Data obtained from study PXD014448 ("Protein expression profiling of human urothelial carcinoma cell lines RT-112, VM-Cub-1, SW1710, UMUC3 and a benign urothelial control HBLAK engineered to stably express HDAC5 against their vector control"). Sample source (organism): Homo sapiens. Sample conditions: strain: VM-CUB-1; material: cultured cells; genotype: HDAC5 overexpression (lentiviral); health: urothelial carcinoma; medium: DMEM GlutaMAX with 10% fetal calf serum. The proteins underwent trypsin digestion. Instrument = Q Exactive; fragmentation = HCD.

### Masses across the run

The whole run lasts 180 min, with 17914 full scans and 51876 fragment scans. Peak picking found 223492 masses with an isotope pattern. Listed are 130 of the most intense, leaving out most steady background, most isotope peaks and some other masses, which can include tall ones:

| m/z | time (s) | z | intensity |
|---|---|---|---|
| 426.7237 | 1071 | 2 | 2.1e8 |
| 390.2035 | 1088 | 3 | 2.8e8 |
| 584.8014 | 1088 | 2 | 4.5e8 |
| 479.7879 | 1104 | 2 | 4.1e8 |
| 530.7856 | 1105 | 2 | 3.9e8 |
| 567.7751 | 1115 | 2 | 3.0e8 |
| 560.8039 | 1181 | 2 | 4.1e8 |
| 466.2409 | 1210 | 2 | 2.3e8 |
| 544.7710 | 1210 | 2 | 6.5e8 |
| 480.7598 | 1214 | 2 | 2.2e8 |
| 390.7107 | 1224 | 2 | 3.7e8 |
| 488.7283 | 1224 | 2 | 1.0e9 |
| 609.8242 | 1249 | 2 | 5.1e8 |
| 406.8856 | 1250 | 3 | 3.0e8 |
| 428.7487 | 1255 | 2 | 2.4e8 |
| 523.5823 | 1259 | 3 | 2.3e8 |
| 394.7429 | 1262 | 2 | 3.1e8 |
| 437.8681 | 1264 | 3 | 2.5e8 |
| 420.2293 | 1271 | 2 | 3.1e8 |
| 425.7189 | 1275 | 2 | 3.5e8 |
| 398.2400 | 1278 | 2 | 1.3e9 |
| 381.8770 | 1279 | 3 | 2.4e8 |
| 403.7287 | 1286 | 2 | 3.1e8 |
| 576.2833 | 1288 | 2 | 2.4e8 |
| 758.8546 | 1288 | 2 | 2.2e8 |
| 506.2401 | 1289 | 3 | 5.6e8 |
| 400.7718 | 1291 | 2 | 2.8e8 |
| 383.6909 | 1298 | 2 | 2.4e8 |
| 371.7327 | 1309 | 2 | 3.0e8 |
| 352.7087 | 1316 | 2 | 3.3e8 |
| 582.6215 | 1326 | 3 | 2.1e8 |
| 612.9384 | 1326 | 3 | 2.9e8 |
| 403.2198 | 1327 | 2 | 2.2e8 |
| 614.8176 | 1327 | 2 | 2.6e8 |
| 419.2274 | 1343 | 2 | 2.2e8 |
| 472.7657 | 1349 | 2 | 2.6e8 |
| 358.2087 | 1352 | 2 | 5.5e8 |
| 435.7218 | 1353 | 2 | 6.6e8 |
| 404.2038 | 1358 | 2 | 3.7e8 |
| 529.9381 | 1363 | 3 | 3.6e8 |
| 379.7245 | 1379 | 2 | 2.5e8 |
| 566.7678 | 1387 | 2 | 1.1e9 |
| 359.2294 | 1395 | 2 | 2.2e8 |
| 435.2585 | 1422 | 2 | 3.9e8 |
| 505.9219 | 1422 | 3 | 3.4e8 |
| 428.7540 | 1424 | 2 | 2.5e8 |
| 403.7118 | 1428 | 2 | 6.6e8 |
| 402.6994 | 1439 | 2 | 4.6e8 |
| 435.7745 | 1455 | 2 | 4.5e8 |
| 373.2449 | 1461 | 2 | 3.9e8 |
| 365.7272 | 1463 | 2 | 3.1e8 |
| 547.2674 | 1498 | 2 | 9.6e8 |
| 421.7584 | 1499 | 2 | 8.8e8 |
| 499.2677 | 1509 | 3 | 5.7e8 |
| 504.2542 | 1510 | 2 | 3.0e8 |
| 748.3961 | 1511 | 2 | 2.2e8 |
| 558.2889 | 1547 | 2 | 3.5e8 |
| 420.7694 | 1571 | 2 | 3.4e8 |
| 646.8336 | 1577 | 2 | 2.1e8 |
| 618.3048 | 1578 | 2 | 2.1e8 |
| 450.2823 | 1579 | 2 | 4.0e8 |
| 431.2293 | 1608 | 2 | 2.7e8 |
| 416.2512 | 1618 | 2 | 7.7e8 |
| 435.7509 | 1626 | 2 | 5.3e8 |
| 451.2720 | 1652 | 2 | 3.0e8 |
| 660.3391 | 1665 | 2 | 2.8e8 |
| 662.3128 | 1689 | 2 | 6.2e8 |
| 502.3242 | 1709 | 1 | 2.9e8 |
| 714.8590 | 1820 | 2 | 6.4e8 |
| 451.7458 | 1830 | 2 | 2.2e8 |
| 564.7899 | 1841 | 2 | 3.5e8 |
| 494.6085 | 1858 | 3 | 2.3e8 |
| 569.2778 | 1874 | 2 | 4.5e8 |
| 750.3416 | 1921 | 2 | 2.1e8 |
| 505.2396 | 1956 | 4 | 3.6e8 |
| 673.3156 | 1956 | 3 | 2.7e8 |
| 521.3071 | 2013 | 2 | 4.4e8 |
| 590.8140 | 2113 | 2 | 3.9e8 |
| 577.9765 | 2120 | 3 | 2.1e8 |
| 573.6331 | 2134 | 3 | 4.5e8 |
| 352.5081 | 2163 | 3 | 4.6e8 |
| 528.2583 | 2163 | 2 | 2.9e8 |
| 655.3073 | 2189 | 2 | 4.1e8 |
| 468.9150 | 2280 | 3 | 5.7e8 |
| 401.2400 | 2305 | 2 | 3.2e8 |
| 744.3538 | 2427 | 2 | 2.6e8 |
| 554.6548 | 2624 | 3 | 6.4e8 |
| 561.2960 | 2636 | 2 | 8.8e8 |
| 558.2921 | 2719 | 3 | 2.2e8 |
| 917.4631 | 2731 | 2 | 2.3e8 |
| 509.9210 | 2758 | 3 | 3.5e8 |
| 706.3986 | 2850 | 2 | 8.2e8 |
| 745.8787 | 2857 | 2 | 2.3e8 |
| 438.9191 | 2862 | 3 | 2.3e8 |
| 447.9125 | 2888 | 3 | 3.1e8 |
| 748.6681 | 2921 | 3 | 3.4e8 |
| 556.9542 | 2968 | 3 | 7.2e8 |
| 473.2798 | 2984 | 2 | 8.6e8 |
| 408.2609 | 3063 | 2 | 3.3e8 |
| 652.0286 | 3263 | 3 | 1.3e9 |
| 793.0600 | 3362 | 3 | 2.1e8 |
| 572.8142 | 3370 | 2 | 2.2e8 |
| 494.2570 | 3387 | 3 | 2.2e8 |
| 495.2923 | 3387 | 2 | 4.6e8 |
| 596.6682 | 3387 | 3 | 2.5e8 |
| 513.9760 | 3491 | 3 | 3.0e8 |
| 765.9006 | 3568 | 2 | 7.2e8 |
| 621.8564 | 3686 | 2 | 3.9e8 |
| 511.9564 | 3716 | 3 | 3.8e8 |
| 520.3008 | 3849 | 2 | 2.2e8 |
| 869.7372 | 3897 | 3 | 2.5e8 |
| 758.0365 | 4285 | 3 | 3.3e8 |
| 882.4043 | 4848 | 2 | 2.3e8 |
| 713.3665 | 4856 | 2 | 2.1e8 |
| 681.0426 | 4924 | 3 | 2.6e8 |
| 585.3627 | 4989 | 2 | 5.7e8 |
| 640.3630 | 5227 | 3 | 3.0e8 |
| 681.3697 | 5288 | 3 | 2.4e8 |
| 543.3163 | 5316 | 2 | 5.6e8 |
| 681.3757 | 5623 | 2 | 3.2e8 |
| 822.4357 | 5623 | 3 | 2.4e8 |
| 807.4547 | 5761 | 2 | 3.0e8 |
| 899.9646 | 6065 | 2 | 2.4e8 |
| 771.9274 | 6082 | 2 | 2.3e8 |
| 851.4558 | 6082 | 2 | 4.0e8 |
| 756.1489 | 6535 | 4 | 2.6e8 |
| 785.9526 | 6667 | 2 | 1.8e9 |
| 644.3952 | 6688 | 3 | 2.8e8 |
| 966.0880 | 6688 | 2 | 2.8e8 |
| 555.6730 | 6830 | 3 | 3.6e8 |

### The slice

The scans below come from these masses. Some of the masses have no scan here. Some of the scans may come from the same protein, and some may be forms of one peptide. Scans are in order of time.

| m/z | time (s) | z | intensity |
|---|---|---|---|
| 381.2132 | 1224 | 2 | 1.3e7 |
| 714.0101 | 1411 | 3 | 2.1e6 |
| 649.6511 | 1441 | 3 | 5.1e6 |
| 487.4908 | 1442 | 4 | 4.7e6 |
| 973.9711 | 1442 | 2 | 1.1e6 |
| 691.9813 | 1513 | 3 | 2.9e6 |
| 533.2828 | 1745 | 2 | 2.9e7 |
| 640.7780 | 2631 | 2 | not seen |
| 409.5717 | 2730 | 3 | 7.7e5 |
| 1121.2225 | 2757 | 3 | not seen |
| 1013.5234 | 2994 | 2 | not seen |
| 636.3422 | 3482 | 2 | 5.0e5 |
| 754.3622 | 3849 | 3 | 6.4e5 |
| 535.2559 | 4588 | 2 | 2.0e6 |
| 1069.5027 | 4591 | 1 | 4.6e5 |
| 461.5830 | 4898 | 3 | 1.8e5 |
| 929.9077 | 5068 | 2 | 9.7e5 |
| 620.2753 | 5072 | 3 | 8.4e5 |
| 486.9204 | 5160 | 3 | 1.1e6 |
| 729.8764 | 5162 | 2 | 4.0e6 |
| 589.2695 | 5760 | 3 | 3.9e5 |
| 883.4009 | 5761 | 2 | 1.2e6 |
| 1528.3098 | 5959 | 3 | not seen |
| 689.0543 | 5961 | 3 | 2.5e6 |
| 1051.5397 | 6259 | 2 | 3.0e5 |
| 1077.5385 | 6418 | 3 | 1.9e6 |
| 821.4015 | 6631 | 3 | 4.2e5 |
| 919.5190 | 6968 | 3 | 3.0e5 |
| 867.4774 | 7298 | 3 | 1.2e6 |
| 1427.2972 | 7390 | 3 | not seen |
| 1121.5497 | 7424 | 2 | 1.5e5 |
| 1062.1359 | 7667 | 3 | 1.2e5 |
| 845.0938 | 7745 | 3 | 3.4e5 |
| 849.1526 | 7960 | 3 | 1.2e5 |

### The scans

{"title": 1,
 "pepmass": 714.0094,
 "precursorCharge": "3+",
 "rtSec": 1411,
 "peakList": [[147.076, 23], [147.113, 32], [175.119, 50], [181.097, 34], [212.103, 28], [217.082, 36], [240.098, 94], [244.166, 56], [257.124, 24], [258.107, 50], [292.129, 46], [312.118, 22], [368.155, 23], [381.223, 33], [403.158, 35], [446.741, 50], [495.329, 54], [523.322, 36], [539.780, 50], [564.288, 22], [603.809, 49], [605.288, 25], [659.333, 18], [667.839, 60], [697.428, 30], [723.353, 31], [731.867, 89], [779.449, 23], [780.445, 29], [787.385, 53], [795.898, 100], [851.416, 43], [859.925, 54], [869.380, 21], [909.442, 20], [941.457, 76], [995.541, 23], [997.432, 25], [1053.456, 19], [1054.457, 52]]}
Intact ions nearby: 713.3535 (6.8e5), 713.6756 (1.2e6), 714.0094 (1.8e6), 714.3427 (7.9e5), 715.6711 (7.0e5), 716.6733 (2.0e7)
Fragment matches: no assignments
Peptide call: no confident match

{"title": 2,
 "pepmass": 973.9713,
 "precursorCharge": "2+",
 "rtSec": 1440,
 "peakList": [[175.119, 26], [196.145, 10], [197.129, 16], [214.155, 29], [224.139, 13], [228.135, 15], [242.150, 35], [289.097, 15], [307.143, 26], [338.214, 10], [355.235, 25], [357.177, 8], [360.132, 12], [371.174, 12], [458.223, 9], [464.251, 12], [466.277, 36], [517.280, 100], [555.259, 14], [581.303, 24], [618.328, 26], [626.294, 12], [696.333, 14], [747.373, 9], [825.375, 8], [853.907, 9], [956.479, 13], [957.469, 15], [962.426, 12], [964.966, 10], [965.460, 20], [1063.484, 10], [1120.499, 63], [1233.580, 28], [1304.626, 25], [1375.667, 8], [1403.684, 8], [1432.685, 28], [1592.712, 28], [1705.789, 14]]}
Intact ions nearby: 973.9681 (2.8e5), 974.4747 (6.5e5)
Fragment matches: 175.12 -> y1+ +R, 466.28 -> y3+ +KY, 581.30 -> y4+ +D, 696.33 -> y5+ +D, 825.38 -> y6+ +E, 962.43 -> y7+ +H, 1063.48 -> y8+ +T, 1120.50 -> y9+ +G, 1233.58 -> y10+ +I, 1304.63 -> y11+ +A, 1375.67 -> y12+ +A, 1432.69 -> y13+ +G, 1592.71 -> y14+ +C(cam), 1705.79 -> y15+ +L, 242.15 -> b2+ +QL, 355.24 -> b3+ +L, 224.14 -> b2-H2O+, 555.26 -> b5-NH3+, 626.29 -> b6-NH3+, 214.16 -> a2+, 964.97 -> p-H2O++, 965.46 -> p-NH3++, 289.10 -> internal C(cam)GA, 360.13 -> internal C(cam)GAA
Peptide call: QLLC(cam)GAAIGTHEDDKYR - very strong, 99%
Protein: Inosine-5'-monophosphate dehydrogenase 2 (IMPDH2, P12268)

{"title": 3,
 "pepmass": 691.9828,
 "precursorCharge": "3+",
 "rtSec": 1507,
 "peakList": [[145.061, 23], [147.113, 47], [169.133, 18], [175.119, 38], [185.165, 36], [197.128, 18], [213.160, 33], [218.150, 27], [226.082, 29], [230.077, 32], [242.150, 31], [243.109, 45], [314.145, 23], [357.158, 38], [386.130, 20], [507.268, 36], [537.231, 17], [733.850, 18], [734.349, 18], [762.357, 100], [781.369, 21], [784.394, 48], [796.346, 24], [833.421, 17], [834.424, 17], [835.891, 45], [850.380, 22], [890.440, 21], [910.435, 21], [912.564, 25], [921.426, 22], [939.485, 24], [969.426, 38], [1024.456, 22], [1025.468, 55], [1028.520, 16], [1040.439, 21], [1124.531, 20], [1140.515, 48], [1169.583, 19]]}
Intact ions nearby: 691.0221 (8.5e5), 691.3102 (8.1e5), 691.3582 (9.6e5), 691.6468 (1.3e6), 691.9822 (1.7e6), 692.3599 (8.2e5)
Fragment matches: 147.11 -> y1+ +K, 537.23 -> y4+ +TC(cam)E, 796.35 -> y7+ +STA, 1024.46 -> y9+ +DL
Peptide call: MGDVYKC(cam)PVDLSTATC(cam)EK - strong, 90%
Protein: Integrin alpha-2 (ITGA2, P17301)

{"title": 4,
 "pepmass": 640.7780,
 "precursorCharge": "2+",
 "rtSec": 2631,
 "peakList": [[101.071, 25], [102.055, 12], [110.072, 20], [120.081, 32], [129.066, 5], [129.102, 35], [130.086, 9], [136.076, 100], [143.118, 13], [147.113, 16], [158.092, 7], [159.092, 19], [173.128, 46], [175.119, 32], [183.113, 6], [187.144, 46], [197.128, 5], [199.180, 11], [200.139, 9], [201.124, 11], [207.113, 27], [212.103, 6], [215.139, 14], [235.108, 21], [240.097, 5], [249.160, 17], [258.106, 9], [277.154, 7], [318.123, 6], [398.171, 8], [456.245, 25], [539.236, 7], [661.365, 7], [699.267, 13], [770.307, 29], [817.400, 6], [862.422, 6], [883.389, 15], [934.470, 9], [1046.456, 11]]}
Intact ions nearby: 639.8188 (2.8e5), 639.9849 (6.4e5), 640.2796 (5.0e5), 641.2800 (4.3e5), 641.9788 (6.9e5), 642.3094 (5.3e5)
Fragment matches: 175.12 -> y1+ +R, 539.24 -> y4+ +GFC(cam), 699.27 -> y5+ +C(cam), 770.31 -> y6+ +A, 883.39 -> y7+ +L, 1046.46 -> y8+ +Y, 235.11 -> b2+ +AY, 398.17 -> b3+ +Y, 158.09 -> y1-NH3+, 318.12 -> y2-NH3+, 207.11 -> a2+, 249.16 -> internal YL-CO, 277.15 -> internal YL, 120.08 -> Imm-F, 136.08 -> Imm-Y
Peptide call: AYYLAC(cam)GFC(cam)R - strong, 90%
Protein: Dynactin subunit 4 (DCTN4, Q9UJW0)

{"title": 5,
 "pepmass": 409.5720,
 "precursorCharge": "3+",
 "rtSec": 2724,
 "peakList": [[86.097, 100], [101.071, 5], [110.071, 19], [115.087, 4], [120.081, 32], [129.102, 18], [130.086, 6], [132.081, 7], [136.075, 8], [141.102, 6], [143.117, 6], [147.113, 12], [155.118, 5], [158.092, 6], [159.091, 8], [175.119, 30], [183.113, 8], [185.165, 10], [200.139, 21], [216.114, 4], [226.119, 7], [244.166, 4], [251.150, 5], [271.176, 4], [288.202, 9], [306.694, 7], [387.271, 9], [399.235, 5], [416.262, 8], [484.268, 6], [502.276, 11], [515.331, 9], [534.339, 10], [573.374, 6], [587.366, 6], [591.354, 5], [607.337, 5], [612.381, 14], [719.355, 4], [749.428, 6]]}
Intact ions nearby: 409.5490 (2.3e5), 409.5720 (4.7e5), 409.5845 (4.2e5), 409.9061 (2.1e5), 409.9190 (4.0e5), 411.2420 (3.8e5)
Fragment matches: 175.12 -> y1+ +R, 288.20 -> y2+ +L, 416.26 -> y3+ +Q, 515.33 -> y4+ +V, 749.43 -> y6+ +SF, 158.09 -> y1-NH3+, 271.18 -> y2-NH3+, 399.24 -> y3-NH3+, 200.14 -> a2+, 251.15 -> internal LH, 86.10 -> Imm-L/I, 101.07 -> Imm-Q, 110.07 -> Imm-H, 120.08 -> Imm-F
Peptide call: NILHSFVQLR - very strong, 99%
Protein: Exocyst complex component 5 (EXOC5, O00471)

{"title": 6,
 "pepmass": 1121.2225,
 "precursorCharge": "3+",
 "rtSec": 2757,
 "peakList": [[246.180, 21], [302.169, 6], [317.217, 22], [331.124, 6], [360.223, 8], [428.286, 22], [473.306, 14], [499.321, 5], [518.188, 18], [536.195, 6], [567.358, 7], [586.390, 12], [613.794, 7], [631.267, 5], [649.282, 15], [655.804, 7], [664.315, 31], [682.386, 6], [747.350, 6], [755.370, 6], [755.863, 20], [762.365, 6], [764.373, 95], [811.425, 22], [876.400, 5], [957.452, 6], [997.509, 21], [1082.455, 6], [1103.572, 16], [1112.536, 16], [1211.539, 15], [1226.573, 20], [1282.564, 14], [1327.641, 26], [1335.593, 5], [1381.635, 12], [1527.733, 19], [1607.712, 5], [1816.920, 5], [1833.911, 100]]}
Fragment matches: no assignments
Peptide call: no confident match

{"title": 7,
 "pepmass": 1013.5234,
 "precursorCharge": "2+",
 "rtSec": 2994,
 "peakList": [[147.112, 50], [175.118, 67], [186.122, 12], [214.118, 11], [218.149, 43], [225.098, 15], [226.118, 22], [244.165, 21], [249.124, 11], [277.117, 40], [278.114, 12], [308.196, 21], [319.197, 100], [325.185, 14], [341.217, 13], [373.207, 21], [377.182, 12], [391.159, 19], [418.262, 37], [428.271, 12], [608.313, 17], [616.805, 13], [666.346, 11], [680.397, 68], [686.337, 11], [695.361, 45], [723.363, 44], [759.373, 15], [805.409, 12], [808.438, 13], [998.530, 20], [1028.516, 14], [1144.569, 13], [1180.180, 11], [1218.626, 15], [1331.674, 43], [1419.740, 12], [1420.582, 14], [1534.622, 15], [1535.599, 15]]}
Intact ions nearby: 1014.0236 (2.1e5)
Fragment matches: 147.11 -> y1+ +K, 218.15 -> y2+ +A, 319.20 -> y3+ +T, 418.26 -> y4+ +V, 695.36 -> y6+ +NY, 998.53 -> y9+ +GFV, 1218.63 -> y11+ +GY, 608.31 -> b6+, 808.44 -> b8+ +SL, 1028.52 -> b10+ +GY, 616.81 -> b12++ +GF, 1331.67 -> b13+ +V, 666.35 -> b13++, 723.36 -> b14++ +N, 1144.57 -> y10-NH3+, 226.12 -> b2-H2O+, 325.19 -> b3-H2O+, 186.12 -> internal VN-CO, 214.12 -> internal VN, 225.10 -> internal HS, 278.11 -> internal NY, 377.18 -> internal VNY
Peptide call: DKVAGHSLGYGFVNYVTAK - very strong, 98%
Protein: ELAV-like protein 1 (ELAVL1, Q15717)

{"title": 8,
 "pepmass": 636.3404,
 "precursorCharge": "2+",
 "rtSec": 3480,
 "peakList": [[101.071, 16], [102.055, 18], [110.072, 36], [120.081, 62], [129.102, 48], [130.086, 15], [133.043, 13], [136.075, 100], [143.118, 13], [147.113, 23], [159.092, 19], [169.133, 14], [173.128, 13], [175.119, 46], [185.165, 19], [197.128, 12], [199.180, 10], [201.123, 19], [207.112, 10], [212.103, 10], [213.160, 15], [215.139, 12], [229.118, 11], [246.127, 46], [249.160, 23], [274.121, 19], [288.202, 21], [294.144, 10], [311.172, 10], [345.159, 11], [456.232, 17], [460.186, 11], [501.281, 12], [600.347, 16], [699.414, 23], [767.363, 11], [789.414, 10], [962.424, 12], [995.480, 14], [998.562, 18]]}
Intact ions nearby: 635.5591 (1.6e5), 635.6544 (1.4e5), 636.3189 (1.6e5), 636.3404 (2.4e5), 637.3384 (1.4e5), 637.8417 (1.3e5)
Fragment matches: 175.12 -> y1+ +R, 501.28 -> y5+, 600.35 -> y6+ +V, 699.41 -> y7+ +V, 998.56 -> y10+ +ADI, 274.12 -> b2+ +C(cam)L, 345.16 -> b3+ +A, 460.19 -> b4+ +D, 133.04 -> a1+, 246.13 -> a2+
Peptide call: C(cam)LADIVVATPGR - very strong, 99%
Protein: ATP-dependent RNA helicase DDX51 (DDX51, Q8N8A6)

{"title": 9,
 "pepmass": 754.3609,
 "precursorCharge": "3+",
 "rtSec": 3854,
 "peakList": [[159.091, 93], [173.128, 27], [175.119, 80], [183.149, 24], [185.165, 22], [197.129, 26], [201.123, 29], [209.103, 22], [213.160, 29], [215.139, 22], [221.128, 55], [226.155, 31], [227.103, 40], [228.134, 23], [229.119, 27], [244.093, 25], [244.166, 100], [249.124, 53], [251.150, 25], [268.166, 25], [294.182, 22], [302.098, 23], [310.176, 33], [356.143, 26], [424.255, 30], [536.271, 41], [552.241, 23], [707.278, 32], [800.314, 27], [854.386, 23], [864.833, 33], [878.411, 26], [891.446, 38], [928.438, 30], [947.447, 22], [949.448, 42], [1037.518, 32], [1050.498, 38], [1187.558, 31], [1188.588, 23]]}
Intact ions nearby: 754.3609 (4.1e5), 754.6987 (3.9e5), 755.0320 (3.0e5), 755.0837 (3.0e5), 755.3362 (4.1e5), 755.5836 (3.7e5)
Fragment matches: 175.12 -> y1+ +R, 878.41 -> y8+, 949.45 -> y9+ +A, 1050.50 -> y10+ +T, 1187.56 -> y11+ +H, 268.17 -> b3+ +GPL, 244.09 -> internal DGA, 159.09 -> Imm-W
Peptide call: GPLTWYLDGAHTASSAQAC(cam)VR - strong, 90%
Protein: Folylpolyglutamate synthase, mitochondrial (FPGS, Q05932)

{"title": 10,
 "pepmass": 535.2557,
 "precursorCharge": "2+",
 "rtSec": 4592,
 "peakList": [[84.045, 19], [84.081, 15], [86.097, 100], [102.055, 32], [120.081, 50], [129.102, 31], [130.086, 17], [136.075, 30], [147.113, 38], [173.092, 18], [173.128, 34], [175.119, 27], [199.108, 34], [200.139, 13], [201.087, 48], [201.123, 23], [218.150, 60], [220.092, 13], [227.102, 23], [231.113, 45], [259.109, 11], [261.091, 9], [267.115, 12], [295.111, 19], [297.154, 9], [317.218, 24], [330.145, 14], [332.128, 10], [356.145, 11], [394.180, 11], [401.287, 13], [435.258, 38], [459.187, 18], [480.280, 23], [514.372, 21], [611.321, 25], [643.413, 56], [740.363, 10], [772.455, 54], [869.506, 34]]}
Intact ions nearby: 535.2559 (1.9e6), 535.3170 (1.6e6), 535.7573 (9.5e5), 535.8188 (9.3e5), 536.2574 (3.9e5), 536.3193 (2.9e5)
Fragment matches: 147.11 -> y1+ +K, 218.15 -> y2+ +A, 317.22 -> y3+ +V, 480.28 -> y4+ +Y, 611.32 -> y5+ +M, 740.36 -> y6+ +E, 259.11 -> b2+ +(pyro)-QF, 330.15 -> b3+ +A, 459.19 -> b4+ +E, 129.10 -> y1-H2O+, 130.09 -> y1-NH3+, 200.14 -> y2-H2O+, 201.12 -> y2-NH3+, 84.05 -> a1+, 231.11 -> a2+, 332.13 -> internal AEM, 394.18 -> internal MYV, 84.08 -> Imm-K-NH3, 102.06 -> Imm-E, 120.08 -> Imm-F, 136.08 -> Imm-Y
Peptide call: (pyro)-QFAEMYVAK - very strong, 99%
Protein: Elongation factor 2 (EEF2, P13639)
Likely also present: LSPEELLLR, charge 2, m/z 535.32; its peaks: 175.12 -> y1+, 401.29 -> y3+, 514.37 -> y4+, 643.41 -> y5+, 772.46 -> y6+, 869.51 -> y7+

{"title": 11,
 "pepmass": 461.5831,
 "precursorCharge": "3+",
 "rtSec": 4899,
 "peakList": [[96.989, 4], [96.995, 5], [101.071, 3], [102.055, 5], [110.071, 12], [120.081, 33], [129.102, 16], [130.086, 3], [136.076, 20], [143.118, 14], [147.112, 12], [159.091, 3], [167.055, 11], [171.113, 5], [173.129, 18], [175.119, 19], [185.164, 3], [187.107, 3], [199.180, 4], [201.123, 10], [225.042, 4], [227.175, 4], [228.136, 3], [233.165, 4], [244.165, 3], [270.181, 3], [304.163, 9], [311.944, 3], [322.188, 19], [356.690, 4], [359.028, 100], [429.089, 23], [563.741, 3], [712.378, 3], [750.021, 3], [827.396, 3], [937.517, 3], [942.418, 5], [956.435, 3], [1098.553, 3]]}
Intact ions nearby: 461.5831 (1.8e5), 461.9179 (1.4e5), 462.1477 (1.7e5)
Fragment matches: 175.12 -> y1+ +R, 322.19 -> y2+ +F, 712.38 -> y5+ +FKD, 356.69 -> y5++, 827.40 -> y6+ +D, 956.44 -> y7+ +E, 201.12 -> b2+ +LS, 173.13 -> a2+, 102.06 -> Imm-E, 120.08 -> Imm-F
Peptide call: LSLLEDFKDFR - very strong, 99%
Protein: Centrosomal protein of 128 kDa (CEP128, Q6ZU80)

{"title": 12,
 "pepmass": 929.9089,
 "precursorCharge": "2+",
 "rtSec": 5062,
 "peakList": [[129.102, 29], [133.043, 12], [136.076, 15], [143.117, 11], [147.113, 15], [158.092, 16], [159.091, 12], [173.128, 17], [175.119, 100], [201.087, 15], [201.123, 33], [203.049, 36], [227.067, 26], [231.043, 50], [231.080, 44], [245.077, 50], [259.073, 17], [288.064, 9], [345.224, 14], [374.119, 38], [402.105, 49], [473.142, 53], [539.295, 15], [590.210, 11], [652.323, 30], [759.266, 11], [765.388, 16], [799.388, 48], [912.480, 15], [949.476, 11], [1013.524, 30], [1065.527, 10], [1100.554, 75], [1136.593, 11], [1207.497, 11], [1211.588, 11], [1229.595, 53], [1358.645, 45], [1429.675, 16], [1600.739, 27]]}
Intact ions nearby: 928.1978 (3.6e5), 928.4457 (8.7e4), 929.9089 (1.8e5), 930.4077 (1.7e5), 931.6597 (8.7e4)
Fragment matches: 175.12 -> y1+ +R, 345.22 -> y3+ +AV, 652.32 -> y5+ +C(cam)F, 799.39 -> y6+ +F, 912.48 -> y7+ +L, 1013.52 -> y8+ +T, 1100.55 -> y9+ +S, 1229.60 -> y10+ +E, 1358.65 -> y11+ +E, 1429.68 -> y12+ +A, 1600.74 -> y14+ +GN, 259.07 -> b2+ +M(ox)E(-h2o), 759.27 -> b7+, 1207.50 -> b11+, 158.09 -> y1-NH3+, 1211.59 -> y10-H2O+, 231.08 -> a2+, 201.09 -> internal AE, 133.04 -> Imm-C(cam)
Peptide call: M(ox)E(-h2o)GNAEESTLFC(cam)FAVR - strong, 90%
Protein: Clathrin heavy chain 1 (CLTC, Q00610)

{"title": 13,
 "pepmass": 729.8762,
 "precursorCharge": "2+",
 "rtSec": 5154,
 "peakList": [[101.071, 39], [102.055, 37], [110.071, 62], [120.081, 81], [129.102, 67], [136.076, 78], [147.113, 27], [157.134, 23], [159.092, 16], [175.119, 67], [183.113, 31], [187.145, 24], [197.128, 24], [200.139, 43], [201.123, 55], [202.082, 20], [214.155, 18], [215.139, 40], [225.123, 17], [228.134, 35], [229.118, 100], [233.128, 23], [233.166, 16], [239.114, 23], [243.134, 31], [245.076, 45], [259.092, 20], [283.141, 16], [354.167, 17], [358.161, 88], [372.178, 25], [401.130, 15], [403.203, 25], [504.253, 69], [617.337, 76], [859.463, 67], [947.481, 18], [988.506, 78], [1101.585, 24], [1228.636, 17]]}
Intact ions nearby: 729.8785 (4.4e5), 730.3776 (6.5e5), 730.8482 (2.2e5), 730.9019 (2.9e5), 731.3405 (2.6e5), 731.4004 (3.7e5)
Fragment matches: 175.12 -> y1+ +R, 403.20 -> y3+ +NN, 504.25 -> y4+ +T, 617.34 -> y5+ +L, 859.46 -> y7+ +EL, 988.51 -> y8+ +E, 1101.59 -> y9+ +L, 229.12 -> b2+ +LD, 358.16 -> b3+ +E, 201.12 -> a2+, 187.15 -> internal LT-CO, 197.13 -> internal LT-H2O, 215.14 -> internal LT, 225.12 -> internal EL-H2O, 243.13 -> internal EL, 245.08 -> internal DE, 259.09 -> internal EE, 354.17 -> internal ELE-H2O, 372.18 -> internal ELE, 102.06 -> Imm-E
Peptide call: LDELEELLTNNR - very strong, 99%
Protein: NADH dehydrogenase [ubiquinone] iron-sulfur protein 2, mitochondrial (NDUFS2, O75306)

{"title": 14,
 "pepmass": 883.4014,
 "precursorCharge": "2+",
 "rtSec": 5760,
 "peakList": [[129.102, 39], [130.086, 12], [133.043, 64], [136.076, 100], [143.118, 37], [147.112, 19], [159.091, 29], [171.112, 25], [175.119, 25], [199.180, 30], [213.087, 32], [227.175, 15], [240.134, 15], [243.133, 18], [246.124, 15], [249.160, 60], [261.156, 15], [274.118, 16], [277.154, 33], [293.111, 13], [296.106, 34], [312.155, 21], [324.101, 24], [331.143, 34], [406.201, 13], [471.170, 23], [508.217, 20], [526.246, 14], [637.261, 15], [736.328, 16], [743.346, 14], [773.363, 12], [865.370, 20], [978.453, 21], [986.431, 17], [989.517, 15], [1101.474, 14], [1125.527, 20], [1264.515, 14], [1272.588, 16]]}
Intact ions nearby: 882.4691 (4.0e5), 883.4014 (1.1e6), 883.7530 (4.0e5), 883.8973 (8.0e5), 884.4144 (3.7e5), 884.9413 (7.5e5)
Fragment matches: 147.11 -> y1+ +K, 261.16 -> y2+ +N, 508.22 -> y4+ +C(cam)S, 637.26 -> y5+ +E, 736.33 -> y6+ +V, 865.37 -> y7+ +E, 978.45 -> y8+ +I, 1125.53 -> y9+ +F, 1272.59 -> y10+ +F, 171.11 -> b2+ +GI, 331.14 -> b3+ +C(cam), 129.10 -> y1-H2O+, 130.09 -> y1-NH3+, 143.12 -> a2+, 471.17 -> internal C(cam)YF, 133.04 -> Imm-C(cam), 136.08 -> Imm-Y
Peptide call: GIC(cam)YFFIEVEC(cam)SNK - very strong, 99%
Protein: Cytosolic non-specific dipeptidase (CNDP2, Q96KP4)

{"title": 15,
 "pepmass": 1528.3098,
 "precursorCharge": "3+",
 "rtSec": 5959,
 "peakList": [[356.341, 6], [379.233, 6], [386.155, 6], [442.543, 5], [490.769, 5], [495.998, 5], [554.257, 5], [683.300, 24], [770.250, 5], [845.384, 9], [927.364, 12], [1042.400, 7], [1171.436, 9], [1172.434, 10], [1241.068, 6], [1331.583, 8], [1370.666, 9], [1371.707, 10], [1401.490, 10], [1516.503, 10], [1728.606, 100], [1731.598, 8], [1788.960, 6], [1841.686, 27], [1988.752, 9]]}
Fragment matches: 554.26 -> y4+, 683.30 -> y5+ +E, 927.36 -> y7+ +ED, 1042.40 -> y8+ +D, 1171.44 -> y9+ +E, 1401.49 -> y11+ +DD, 1516.50 -> y12+ +D, 1728.61 -> y14+ +PD, 1841.69 -> y15+ +L, 1988.75 -> y16+ +F, 1331.58 -> b12+, 379.23 -> b4-H2O+, 1172.43 -> y9+ M+1
Peptide call: VPSISTETEEEEVKEEETETSDLFLPDDDDEDEDEYESR as its M+3 isotope - strong, 90%
Protein: RNA-binding protein 27 (RBM27, Q9P2N5)

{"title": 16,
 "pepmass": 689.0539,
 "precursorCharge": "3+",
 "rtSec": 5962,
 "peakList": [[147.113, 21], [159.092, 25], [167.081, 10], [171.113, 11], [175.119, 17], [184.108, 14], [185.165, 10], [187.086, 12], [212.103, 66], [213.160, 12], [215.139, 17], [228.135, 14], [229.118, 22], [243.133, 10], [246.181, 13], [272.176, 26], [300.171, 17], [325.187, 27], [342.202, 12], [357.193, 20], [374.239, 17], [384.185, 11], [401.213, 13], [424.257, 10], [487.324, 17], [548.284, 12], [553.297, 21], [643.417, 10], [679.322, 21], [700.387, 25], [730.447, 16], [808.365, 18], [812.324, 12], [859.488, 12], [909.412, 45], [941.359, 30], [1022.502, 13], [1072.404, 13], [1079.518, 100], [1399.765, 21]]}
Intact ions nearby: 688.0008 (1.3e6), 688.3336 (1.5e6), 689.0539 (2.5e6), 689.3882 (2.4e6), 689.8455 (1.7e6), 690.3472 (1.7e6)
Fragment matches: 147.11 -> y1+ +K, 246.18 -> y2+ +V, 1399.77 -> y12+, 700.39 -> y12++, 212.10 -> b2+ +(cam)-PG, 325.19 -> b3+ +I, 424.26 -> b4+ +V, 553.30 -> b5+ +E, 184.11 -> a2+, 342.20 -> internal IVE
Peptide call: (cam)-PGIVELPTLEELKVDEVK - weak, 40%
Protein: NADH dehydrogenase [ubiquinone] 1 alpha subcomplex subunit 8 (NDUFA8, P51970), if the peptide is right

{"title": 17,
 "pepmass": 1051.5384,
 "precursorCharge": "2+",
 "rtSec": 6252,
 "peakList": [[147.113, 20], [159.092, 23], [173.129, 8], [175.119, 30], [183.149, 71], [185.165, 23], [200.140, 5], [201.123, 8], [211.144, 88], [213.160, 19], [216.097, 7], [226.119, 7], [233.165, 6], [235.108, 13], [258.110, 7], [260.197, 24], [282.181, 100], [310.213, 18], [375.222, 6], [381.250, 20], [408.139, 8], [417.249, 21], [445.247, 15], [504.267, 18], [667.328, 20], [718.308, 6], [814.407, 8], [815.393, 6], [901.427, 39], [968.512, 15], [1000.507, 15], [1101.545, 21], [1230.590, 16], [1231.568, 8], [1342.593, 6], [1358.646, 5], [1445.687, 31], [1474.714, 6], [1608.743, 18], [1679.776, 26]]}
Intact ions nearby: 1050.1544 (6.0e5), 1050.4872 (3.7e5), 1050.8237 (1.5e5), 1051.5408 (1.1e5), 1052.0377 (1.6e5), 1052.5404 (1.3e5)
Fragment matches: 147.11 -> y1+ +K, 260.20 -> y2+ +L, 375.22 -> y3+ +D, 504.27 -> y4+ +E, 667.33 -> y5+ +Y, 814.41 -> y6+ +F, 901.43 -> y7+ +S, 1000.51 -> y8+ +V, 1101.55 -> y9+ +T, 1230.59 -> y10+ +E, 1358.65 -> y11+ +Q, 1445.69 -> y12+ +S, 1608.74 -> y13+ +Y, 1679.78 -> y14+ +A, 213.16 -> b2+ +VL, 310.21 -> b3+ +P, 185.17 -> a2+, 173.13 -> internal TV-CO, 183.15 -> internal LP-CO, 201.12 -> internal TV, 211.14 -> internal LP, 216.10 -> internal SQ, 235.11 -> internal AY, 258.11 -> internal QE, 282.18 -> internal PLA, 408.14 -> internal YED, 445.25 -> internal PLAY
Peptide call: VLPLAYSQETVSFYEDLK - very strong, 99%
Protein: Multiple inositol polyphosphate phosphatase 1 (MINPP1, Q9UNW1)

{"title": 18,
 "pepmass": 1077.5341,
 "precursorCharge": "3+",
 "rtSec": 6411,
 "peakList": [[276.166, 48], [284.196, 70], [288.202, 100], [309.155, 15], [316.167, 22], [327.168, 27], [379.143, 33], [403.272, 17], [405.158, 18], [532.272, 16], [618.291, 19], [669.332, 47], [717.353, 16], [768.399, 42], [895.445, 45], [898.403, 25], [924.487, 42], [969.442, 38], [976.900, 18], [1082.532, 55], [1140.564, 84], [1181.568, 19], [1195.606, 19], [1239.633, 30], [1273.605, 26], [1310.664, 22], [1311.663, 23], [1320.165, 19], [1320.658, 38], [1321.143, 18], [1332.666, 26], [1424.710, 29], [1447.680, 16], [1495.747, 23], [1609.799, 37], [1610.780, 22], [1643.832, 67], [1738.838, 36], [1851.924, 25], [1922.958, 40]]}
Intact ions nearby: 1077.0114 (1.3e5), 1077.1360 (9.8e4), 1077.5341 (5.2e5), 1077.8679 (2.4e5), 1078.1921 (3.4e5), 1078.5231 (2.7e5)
Fragment matches: 288.20 -> y2+ +LR, 532.27 -> y4+ +ED, 669.33 -> y5+ +H, 768.40 -> y6+ +V, 924.49 -> y8+ +GV, 1140.56 -> y10+ +SE, 1239.63 -> y11+ +V, 1310.66 -> y12+ +A, 1424.71 -> y13+ +N, 1495.75 -> y14+ +A, 1609.80 -> y15+ +N, 1738.84 -> y16+ +E, 1851.92 -> y17+ +L, 1922.96 -> y18+ +A, 1320.17 -> y25++, 284.20 -> b3+ +LVA, 316.17 -> internal PFA, 379.14 -> internal AFC(cam), 405.16 -> internal FC(cam)P, 618.29 -> internal PFASSQ, 1311.66 -> y12+ M+1, 1320.66 -> y25++ M+1
Peptide call: LVAFC(cam)PFASSQVALENANAVSEGVVHEDLR as its M+1 isotope - moderate, 75% / LVAFC(cam)PFASSQ(deam)VALENANAVSEGVVHEDLR - very weak, 10%
Protein: Nucleolar protein 56 (NOP56, O00567)

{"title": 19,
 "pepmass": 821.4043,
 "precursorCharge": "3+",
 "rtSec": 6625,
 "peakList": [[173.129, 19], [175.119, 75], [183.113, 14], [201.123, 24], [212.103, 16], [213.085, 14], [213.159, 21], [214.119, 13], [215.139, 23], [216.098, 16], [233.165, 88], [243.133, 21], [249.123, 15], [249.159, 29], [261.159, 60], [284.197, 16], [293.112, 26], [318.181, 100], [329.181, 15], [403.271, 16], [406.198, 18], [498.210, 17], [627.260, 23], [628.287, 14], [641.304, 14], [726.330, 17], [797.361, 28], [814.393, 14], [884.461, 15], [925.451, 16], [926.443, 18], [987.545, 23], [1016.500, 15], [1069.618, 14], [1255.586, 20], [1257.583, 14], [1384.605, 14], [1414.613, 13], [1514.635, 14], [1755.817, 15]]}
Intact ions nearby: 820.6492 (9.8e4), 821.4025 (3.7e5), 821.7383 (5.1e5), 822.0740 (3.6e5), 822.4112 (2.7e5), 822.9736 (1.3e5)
Fragment matches: 175.12 -> y1+ +R, 498.21 -> y3+ +C(cam)Y, 627.26 -> y4+ +E, 726.33 -> y5+ +V, 797.36 -> y6+ +A, 925.45 -> y7+ +K, 1255.59 -> y10+ +NTD, 628.29 -> y10++, 1384.61 -> y11+ +E, 1755.82 -> y14+ +ELE, 261.16 -> b2+ +FL, 318.18 -> b3+ +G, 233.17 -> a2+, 215.14 -> internal EL-CO, 216.10 -> internal NT, 243.13 -> internal EL, 284.20 -> internal LGL, 293.11 -> internal YE, 406.20 -> internal LYE
Peptide call: FLGLLYELEENTDKAVEC(cam)YR - very strong, 99%
Protein: E3 SUMO-protein ligase RanBP2 (RANBP2, P49792)

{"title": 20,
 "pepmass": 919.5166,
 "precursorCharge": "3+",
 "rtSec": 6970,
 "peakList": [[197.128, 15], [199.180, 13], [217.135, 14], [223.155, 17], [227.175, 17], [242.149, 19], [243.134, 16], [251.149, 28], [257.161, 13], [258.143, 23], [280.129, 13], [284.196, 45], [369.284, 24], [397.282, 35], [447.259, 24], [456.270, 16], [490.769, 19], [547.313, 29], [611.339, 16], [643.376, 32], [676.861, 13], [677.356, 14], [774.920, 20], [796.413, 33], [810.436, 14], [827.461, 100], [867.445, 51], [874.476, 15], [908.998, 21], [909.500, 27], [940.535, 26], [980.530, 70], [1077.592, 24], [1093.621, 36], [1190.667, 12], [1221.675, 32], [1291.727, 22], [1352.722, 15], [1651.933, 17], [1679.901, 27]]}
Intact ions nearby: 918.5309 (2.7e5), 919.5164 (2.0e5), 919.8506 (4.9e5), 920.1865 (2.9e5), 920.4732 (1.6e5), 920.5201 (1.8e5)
Fragment matches: 447.26 -> y4+, 643.38 -> y6+ +PV, 827.46 -> y8+ +PS, 940.54 -> y9+ +L, 1077.59 -> y10+ +H, 1190.67 -> y11+ +I, 1291.73 -> y12+ +T, 456.27 -> b3+ +RWL, 796.41 -> b7+, 867.45 -> b8+ +A, 980.53 -> b9+ +L, 490.77 -> b9++, 1093.62 -> b10+ +L, 547.31 -> b10++, 1221.68 -> b11+ +Q, 611.34 -> b11++, 1352.72 -> b12+ +M, 676.86 -> b12++, 1679.90 -> b15+ +ITI, 909.00 -> b16++ +H, 257.16 -> y2-H2O+, 258.14 -> y2-NH3+, 810.44 -> y8-NH3+, 774.92 -> b14-H2O++, 1651.93 -> a15+, 197.13 -> internal PV, 199.18 -> internal LL-CO, 223.16 -> internal IH-CO, 227.18 -> internal LL, 242.15 -> internal LQ, 251.15 -> internal IH, 677.36 -> b12++ M+1, 909.50 -> b16++ M+1
Peptide call: RWLPAGDALLQMITIHLPSPVTAQK - very strong, 99%
Protein: Elongation factor 2 (EEF2, P13639)

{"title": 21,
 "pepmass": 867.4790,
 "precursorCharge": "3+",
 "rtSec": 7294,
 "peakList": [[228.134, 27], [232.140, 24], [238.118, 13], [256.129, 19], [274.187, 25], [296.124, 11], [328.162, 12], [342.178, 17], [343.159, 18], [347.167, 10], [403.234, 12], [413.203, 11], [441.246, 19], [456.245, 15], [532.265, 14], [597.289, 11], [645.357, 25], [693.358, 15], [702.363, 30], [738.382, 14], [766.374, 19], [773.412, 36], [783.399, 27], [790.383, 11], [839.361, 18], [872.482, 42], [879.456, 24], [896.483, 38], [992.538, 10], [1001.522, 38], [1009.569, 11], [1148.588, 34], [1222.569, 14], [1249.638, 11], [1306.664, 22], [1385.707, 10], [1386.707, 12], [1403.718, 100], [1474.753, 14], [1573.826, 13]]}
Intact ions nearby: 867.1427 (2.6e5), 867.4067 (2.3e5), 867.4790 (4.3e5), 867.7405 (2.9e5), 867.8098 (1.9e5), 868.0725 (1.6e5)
Fragment matches: 274.19 -> y2+ +VR, 992.54 -> y19++, 1403.72 -> b13+, 702.36 -> b13++, 1474.75 -> b14+ +A, 1385.71 -> b13-H2O+, 693.36 -> b13-H2O++, 1386.71 -> b13-H2O+ M+1
Peptide call: MAALRALC(cam)GFRGVAAQVLRPGAGVR as its M+3 isotope - weak, 40% / MAALRALC(cam)GFRGVAAQ(deam)VLRPGAGVR as its M+2 isotope - very weak, 15%
Protein: NADH dehydrogenase [ubiquinone] iron-sulfur protein 2, mitochondrial (NDUFS2, O75306), if the peptide is right

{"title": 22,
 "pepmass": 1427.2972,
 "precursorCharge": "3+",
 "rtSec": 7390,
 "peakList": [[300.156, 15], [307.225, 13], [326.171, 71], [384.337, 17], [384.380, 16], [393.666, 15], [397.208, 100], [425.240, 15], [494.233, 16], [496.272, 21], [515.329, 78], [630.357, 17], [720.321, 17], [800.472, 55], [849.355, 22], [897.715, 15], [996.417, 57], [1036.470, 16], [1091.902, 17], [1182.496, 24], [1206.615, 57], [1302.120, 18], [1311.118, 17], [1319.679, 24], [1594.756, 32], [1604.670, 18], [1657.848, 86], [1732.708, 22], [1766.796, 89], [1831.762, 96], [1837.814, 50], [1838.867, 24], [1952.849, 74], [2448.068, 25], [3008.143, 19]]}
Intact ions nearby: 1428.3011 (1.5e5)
Fragment matches: 515.33 -> y4+, 630.36 -> y5+ +D, 800.47 -> y7+ +GL, 1206.62 -> y10+ +NYE, 1319.68 -> y11+ +I, 1594.76 -> y13+ +C(cam)D, 1766.80 -> y15+ +GD, 1837.81 -> y16+ +A, 1952.85 -> y17+ +D, 720.32 -> b6+, 849.36 -> b7+ +E, 996.42 -> b8+ +F, 1182.50 -> b9+ +W, 1732.71 -> b13+, 1831.76 -> b14+ +V, 300.16 -> internal VEA, 326.17 -> internal EVP, 397.21 -> internal PVEA, 425.24 -> internal EVPV
Peptide call: YGHFSQEFWNFC(cam)EVPVEAVDAGDC(cam)DINYEGLDNLLR as its M+1 isotope - strong, 90%
Protein: Distal membrane-arm assembly complex protein 2 (DMAC2, Q9NW81)

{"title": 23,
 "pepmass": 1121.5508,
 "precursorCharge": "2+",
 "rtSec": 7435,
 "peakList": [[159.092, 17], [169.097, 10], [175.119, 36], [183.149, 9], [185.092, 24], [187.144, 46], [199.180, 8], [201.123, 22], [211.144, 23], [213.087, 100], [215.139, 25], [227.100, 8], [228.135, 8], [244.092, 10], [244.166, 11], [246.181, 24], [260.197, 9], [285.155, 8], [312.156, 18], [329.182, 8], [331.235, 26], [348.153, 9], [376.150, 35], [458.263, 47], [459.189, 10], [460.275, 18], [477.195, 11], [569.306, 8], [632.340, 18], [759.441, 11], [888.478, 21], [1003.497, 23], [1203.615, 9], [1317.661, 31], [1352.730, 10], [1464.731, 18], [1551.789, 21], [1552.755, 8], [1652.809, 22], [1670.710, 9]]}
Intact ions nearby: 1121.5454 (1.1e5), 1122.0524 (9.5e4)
Fragment matches: 260.20 -> y2+ +IK, 331.24 -> y3+ +A, 460.28 -> y4+ +E, 759.44 -> y6+ +WL, 888.48 -> y7+ +E, 1003.50 -> y8+ +D, 1203.62 -> y10+ +TV, 1317.66 -> y11+ +N, 1464.73 -> y12+ +F, 1551.79 -> y13+ +S, 1652.81 -> y14+ +T, 215.14 -> b2+ +TI, 187.14 -> a2+, 376.15 -> internal PDY, 477.20 -> internal PDYT, 159.09 -> Imm-W
Peptide call: TIPDYTSFNTVDEWLEAIK - very strong, 99%
Protein: Ephrin type-B receptor 2 (EPHB2, P29323)

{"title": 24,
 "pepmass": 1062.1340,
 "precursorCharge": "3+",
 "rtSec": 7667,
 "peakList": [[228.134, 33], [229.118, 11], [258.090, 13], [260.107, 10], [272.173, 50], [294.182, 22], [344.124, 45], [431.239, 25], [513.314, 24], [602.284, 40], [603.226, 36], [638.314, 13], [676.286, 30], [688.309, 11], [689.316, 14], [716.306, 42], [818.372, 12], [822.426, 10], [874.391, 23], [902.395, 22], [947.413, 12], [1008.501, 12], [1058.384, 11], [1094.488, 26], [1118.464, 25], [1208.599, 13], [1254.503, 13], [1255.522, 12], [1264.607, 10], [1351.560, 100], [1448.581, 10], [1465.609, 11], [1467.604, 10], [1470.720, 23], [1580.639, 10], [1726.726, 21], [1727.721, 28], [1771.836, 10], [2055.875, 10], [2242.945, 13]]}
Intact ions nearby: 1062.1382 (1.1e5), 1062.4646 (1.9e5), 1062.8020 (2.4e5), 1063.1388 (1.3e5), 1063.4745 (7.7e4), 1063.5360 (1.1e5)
Fragment matches: 294.18 -> y2+ +FK, 431.24 -> y3+ +H, 689.32 -> y5+ +EE, 818.37 -> y6+ +E, 947.41 -> y7+ +E, 1094.49 -> y8+ +F, 1254.50 -> y9+ +C(cam), 1351.56 -> y10+ +P, 676.29 -> y10++, 1465.61 -> y11+ +N, 1726.73 -> y13+ +FN, 2055.88 -> y16+ +SEI, 228.13 -> b2+ +NL, 1448.58 -> y11-NH3+, 603.23 -> internal PDMMQ, 1727.72 -> y13+ M+1
Peptide call: NLPDMMQLWSEIFNNPC(cam)FEEEEHFK - very strong, 99%
Protein: Presequence protease, mitochondrial (PITRM1, Q5JRX3)

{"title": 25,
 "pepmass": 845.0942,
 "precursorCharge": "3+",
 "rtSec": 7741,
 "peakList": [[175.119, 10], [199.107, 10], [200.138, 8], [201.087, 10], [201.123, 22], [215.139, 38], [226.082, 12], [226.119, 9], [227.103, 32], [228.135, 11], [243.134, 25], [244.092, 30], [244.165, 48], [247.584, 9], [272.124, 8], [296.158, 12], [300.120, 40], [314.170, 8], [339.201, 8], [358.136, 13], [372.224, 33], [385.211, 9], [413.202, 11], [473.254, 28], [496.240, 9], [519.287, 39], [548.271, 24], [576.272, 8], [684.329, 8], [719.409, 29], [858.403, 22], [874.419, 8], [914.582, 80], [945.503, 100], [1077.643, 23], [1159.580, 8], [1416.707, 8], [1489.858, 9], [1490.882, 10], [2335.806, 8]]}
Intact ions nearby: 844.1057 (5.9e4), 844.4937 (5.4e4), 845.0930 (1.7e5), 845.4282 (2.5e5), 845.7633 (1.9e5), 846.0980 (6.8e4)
Fragment matches: 244.17 -> y2+ +PK, 372.22 -> y4+ +GA, 519.29 -> y5+ +F, 719.41 -> y7+ +SI, 945.50 -> y9+ +PE, 473.25 -> y9++, 243.13 -> b2+ +EL, 314.17 -> b3+ +A, 385.21 -> b4+ +A, 858.40 -> b9+, 296.16 -> b3-H2O+, 496.24 -> b5-H2O+, 215.14 -> a2+, 199.11 -> internal PE-CO, 200.14 -> internal LN-CO, 201.09 -> internal AE, 201.12 -> internal SI, 226.08 -> internal NE-H2O, 226.12 -> internal GAP, 227.10 -> internal PE, 228.14 -> internal LN, 244.09 -> internal NE, 272.12 -> internal AAE, 358.14 -> internal NEN
Peptide call: ELAAEMAAAFLNENLPESIFGAPK - strong, 90%
Protein: Splicing factor 3B subunit 3 (SF3B3, Q15393)

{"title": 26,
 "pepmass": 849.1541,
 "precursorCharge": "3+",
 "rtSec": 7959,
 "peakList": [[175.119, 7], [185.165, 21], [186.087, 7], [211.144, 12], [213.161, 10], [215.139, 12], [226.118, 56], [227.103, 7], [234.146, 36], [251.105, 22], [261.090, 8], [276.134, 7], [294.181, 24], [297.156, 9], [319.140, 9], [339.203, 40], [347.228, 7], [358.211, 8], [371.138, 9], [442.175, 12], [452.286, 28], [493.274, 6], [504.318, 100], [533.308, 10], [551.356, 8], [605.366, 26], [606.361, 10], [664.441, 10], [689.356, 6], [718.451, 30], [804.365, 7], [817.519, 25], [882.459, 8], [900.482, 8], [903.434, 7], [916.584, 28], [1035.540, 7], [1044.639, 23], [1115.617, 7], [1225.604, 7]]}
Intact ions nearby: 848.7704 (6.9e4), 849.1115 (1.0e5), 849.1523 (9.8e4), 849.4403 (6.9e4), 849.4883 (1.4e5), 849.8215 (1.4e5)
Fragment matches: 294.18 -> y2+ +FK, 504.32 -> y4+ +PL, 605.37 -> y5+ +T, 718.45 -> y6+ +L, 817.52 -> y7+ +V, 916.58 -> y8+ +V, 1044.64 -> y10+ +GA, 213.16 -> b2+ +VL, 551.36 -> b5+ +PQL, 664.44 -> b6+ +L, 606.36 -> y12-H2O++, 185.17 -> a2+, 186.09 -> internal NA, 211.14 -> internal LP, 215.14 -> internal LT, 226.12 -> internal PQ, 319.14 -> internal FGN, 339.20 -> internal LPQ, 358.21 -> internal PLF, 452.29 -> internal LPQL
Peptide call: VLPQLLTAFEFGNAGAVVLTPLFK - strong, 90%
Protein: N-terminal kinase-like protein (SCYL1, Q96KG9)

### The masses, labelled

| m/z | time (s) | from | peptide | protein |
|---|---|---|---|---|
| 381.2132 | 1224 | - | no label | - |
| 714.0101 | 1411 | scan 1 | no label | - |
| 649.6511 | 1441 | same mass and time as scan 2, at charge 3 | QLLC(cam)GAAIGTHEDDKYR | IMPDH2 |
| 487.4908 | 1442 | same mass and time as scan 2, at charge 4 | QLLC(cam)GAAIGTHEDDKYR | IMPDH2 |
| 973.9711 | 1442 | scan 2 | QLLC(cam)GAAIGTHEDDKYR | IMPDH2 |
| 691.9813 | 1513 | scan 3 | MGDVYKC(cam)PVDLSTATC(cam)EK | ITGA2 |
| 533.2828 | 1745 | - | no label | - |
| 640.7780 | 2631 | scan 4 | AYYLAC(cam)GFC(cam)R | DCTN4 |
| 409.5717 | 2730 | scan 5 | NILHSFVQLR | EXOC5 |
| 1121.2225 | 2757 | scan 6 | no label | - |
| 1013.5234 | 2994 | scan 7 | DKVAGHSLGYGFVNYVTAK | ELAVL1 |
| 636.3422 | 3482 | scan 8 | C(cam)LADIVVATPGR | DDX51 |
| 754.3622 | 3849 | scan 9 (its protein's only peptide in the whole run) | GPLTWYLDGAHTASSAQAC(cam)VR | FPGS (rests on one peptide) |
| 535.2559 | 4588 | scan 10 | (pyro)-QFAEMYVAK | EEF2 |
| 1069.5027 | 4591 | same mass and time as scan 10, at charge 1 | (pyro)-QFAEMYVAK | EEF2 |
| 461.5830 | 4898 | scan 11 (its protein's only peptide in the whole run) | LSLLEDFKDFR | CEP128 (rests on one peptide) |
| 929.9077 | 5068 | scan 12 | M(ox)E(-h2o)GNAEESTLFC(cam)FAVR | CLTC |
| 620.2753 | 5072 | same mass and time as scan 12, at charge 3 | M(ox)E(-h2o)GNAEESTLFC(cam)FAVR | CLTC |
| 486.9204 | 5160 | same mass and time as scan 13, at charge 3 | LDELEELLTNNR | NDUFS2 |
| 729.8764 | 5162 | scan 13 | LDELEELLTNNR | NDUFS2 |
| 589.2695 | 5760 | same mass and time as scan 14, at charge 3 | GIC(cam)YFFIEVEC(cam)SNK | CNDP2 |
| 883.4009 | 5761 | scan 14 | GIC(cam)YFFIEVEC(cam)SNK | CNDP2 |
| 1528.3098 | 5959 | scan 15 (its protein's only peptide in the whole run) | VPSISTETEEEEVKEEETETSDLFLPDDDDEDEDEYESR as its M+3 isotope | RBM27 (rests on one peptide) |
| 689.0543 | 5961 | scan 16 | (cam)-PGIVELPTLEELKVDEVK (only a guess) | NDUFA8, if the peptide is right |
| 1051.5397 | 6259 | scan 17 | VLPLAYSQETVSFYEDLK | MINPP1 |
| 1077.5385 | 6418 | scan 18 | LVAFC(cam)PFASSQVALENANAVSEGVVHEDLR as its M+1 isotope (uncertain) | NOP56 |
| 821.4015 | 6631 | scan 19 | FLGLLYELEENTDKAVEC(cam)YR | RANBP2 |
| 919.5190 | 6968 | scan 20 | RWLPAGDALLQMITIHLPSPVTAQK | EEF2 |
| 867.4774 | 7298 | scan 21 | MAALRALC(cam)GFRGVAAQVLRPGAGVR as its M+3 isotope (only a guess) | NDUFS2, if the peptide is right |
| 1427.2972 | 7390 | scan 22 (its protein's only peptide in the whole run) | YGHFSQEFWNFC(cam)EVPVEAVDAGDC(cam)DINYEGLDNLLR as its M+1 isotope | DMAC2 (rests on one peptide) |
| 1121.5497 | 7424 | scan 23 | TIPDYTSFNTVDEWLEAIK | EPHB2 |
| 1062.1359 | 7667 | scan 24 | NLPDMMQLWSEIFNNPC(cam)FEEEEHFK | PITRM1 |
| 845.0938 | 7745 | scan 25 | ELAAEMAAAFLNENLPESIFGAPK | SF3B3 |
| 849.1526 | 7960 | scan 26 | VLPQLLTAFEFGNAGAVVLTPLFK | SCYL1 |

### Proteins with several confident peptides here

- Scans 10 and 20: 2 peptides of Elongation factor 2 (EEF2, P13639). These scans cover residues 227-235 and 342-366 of its 858 residues.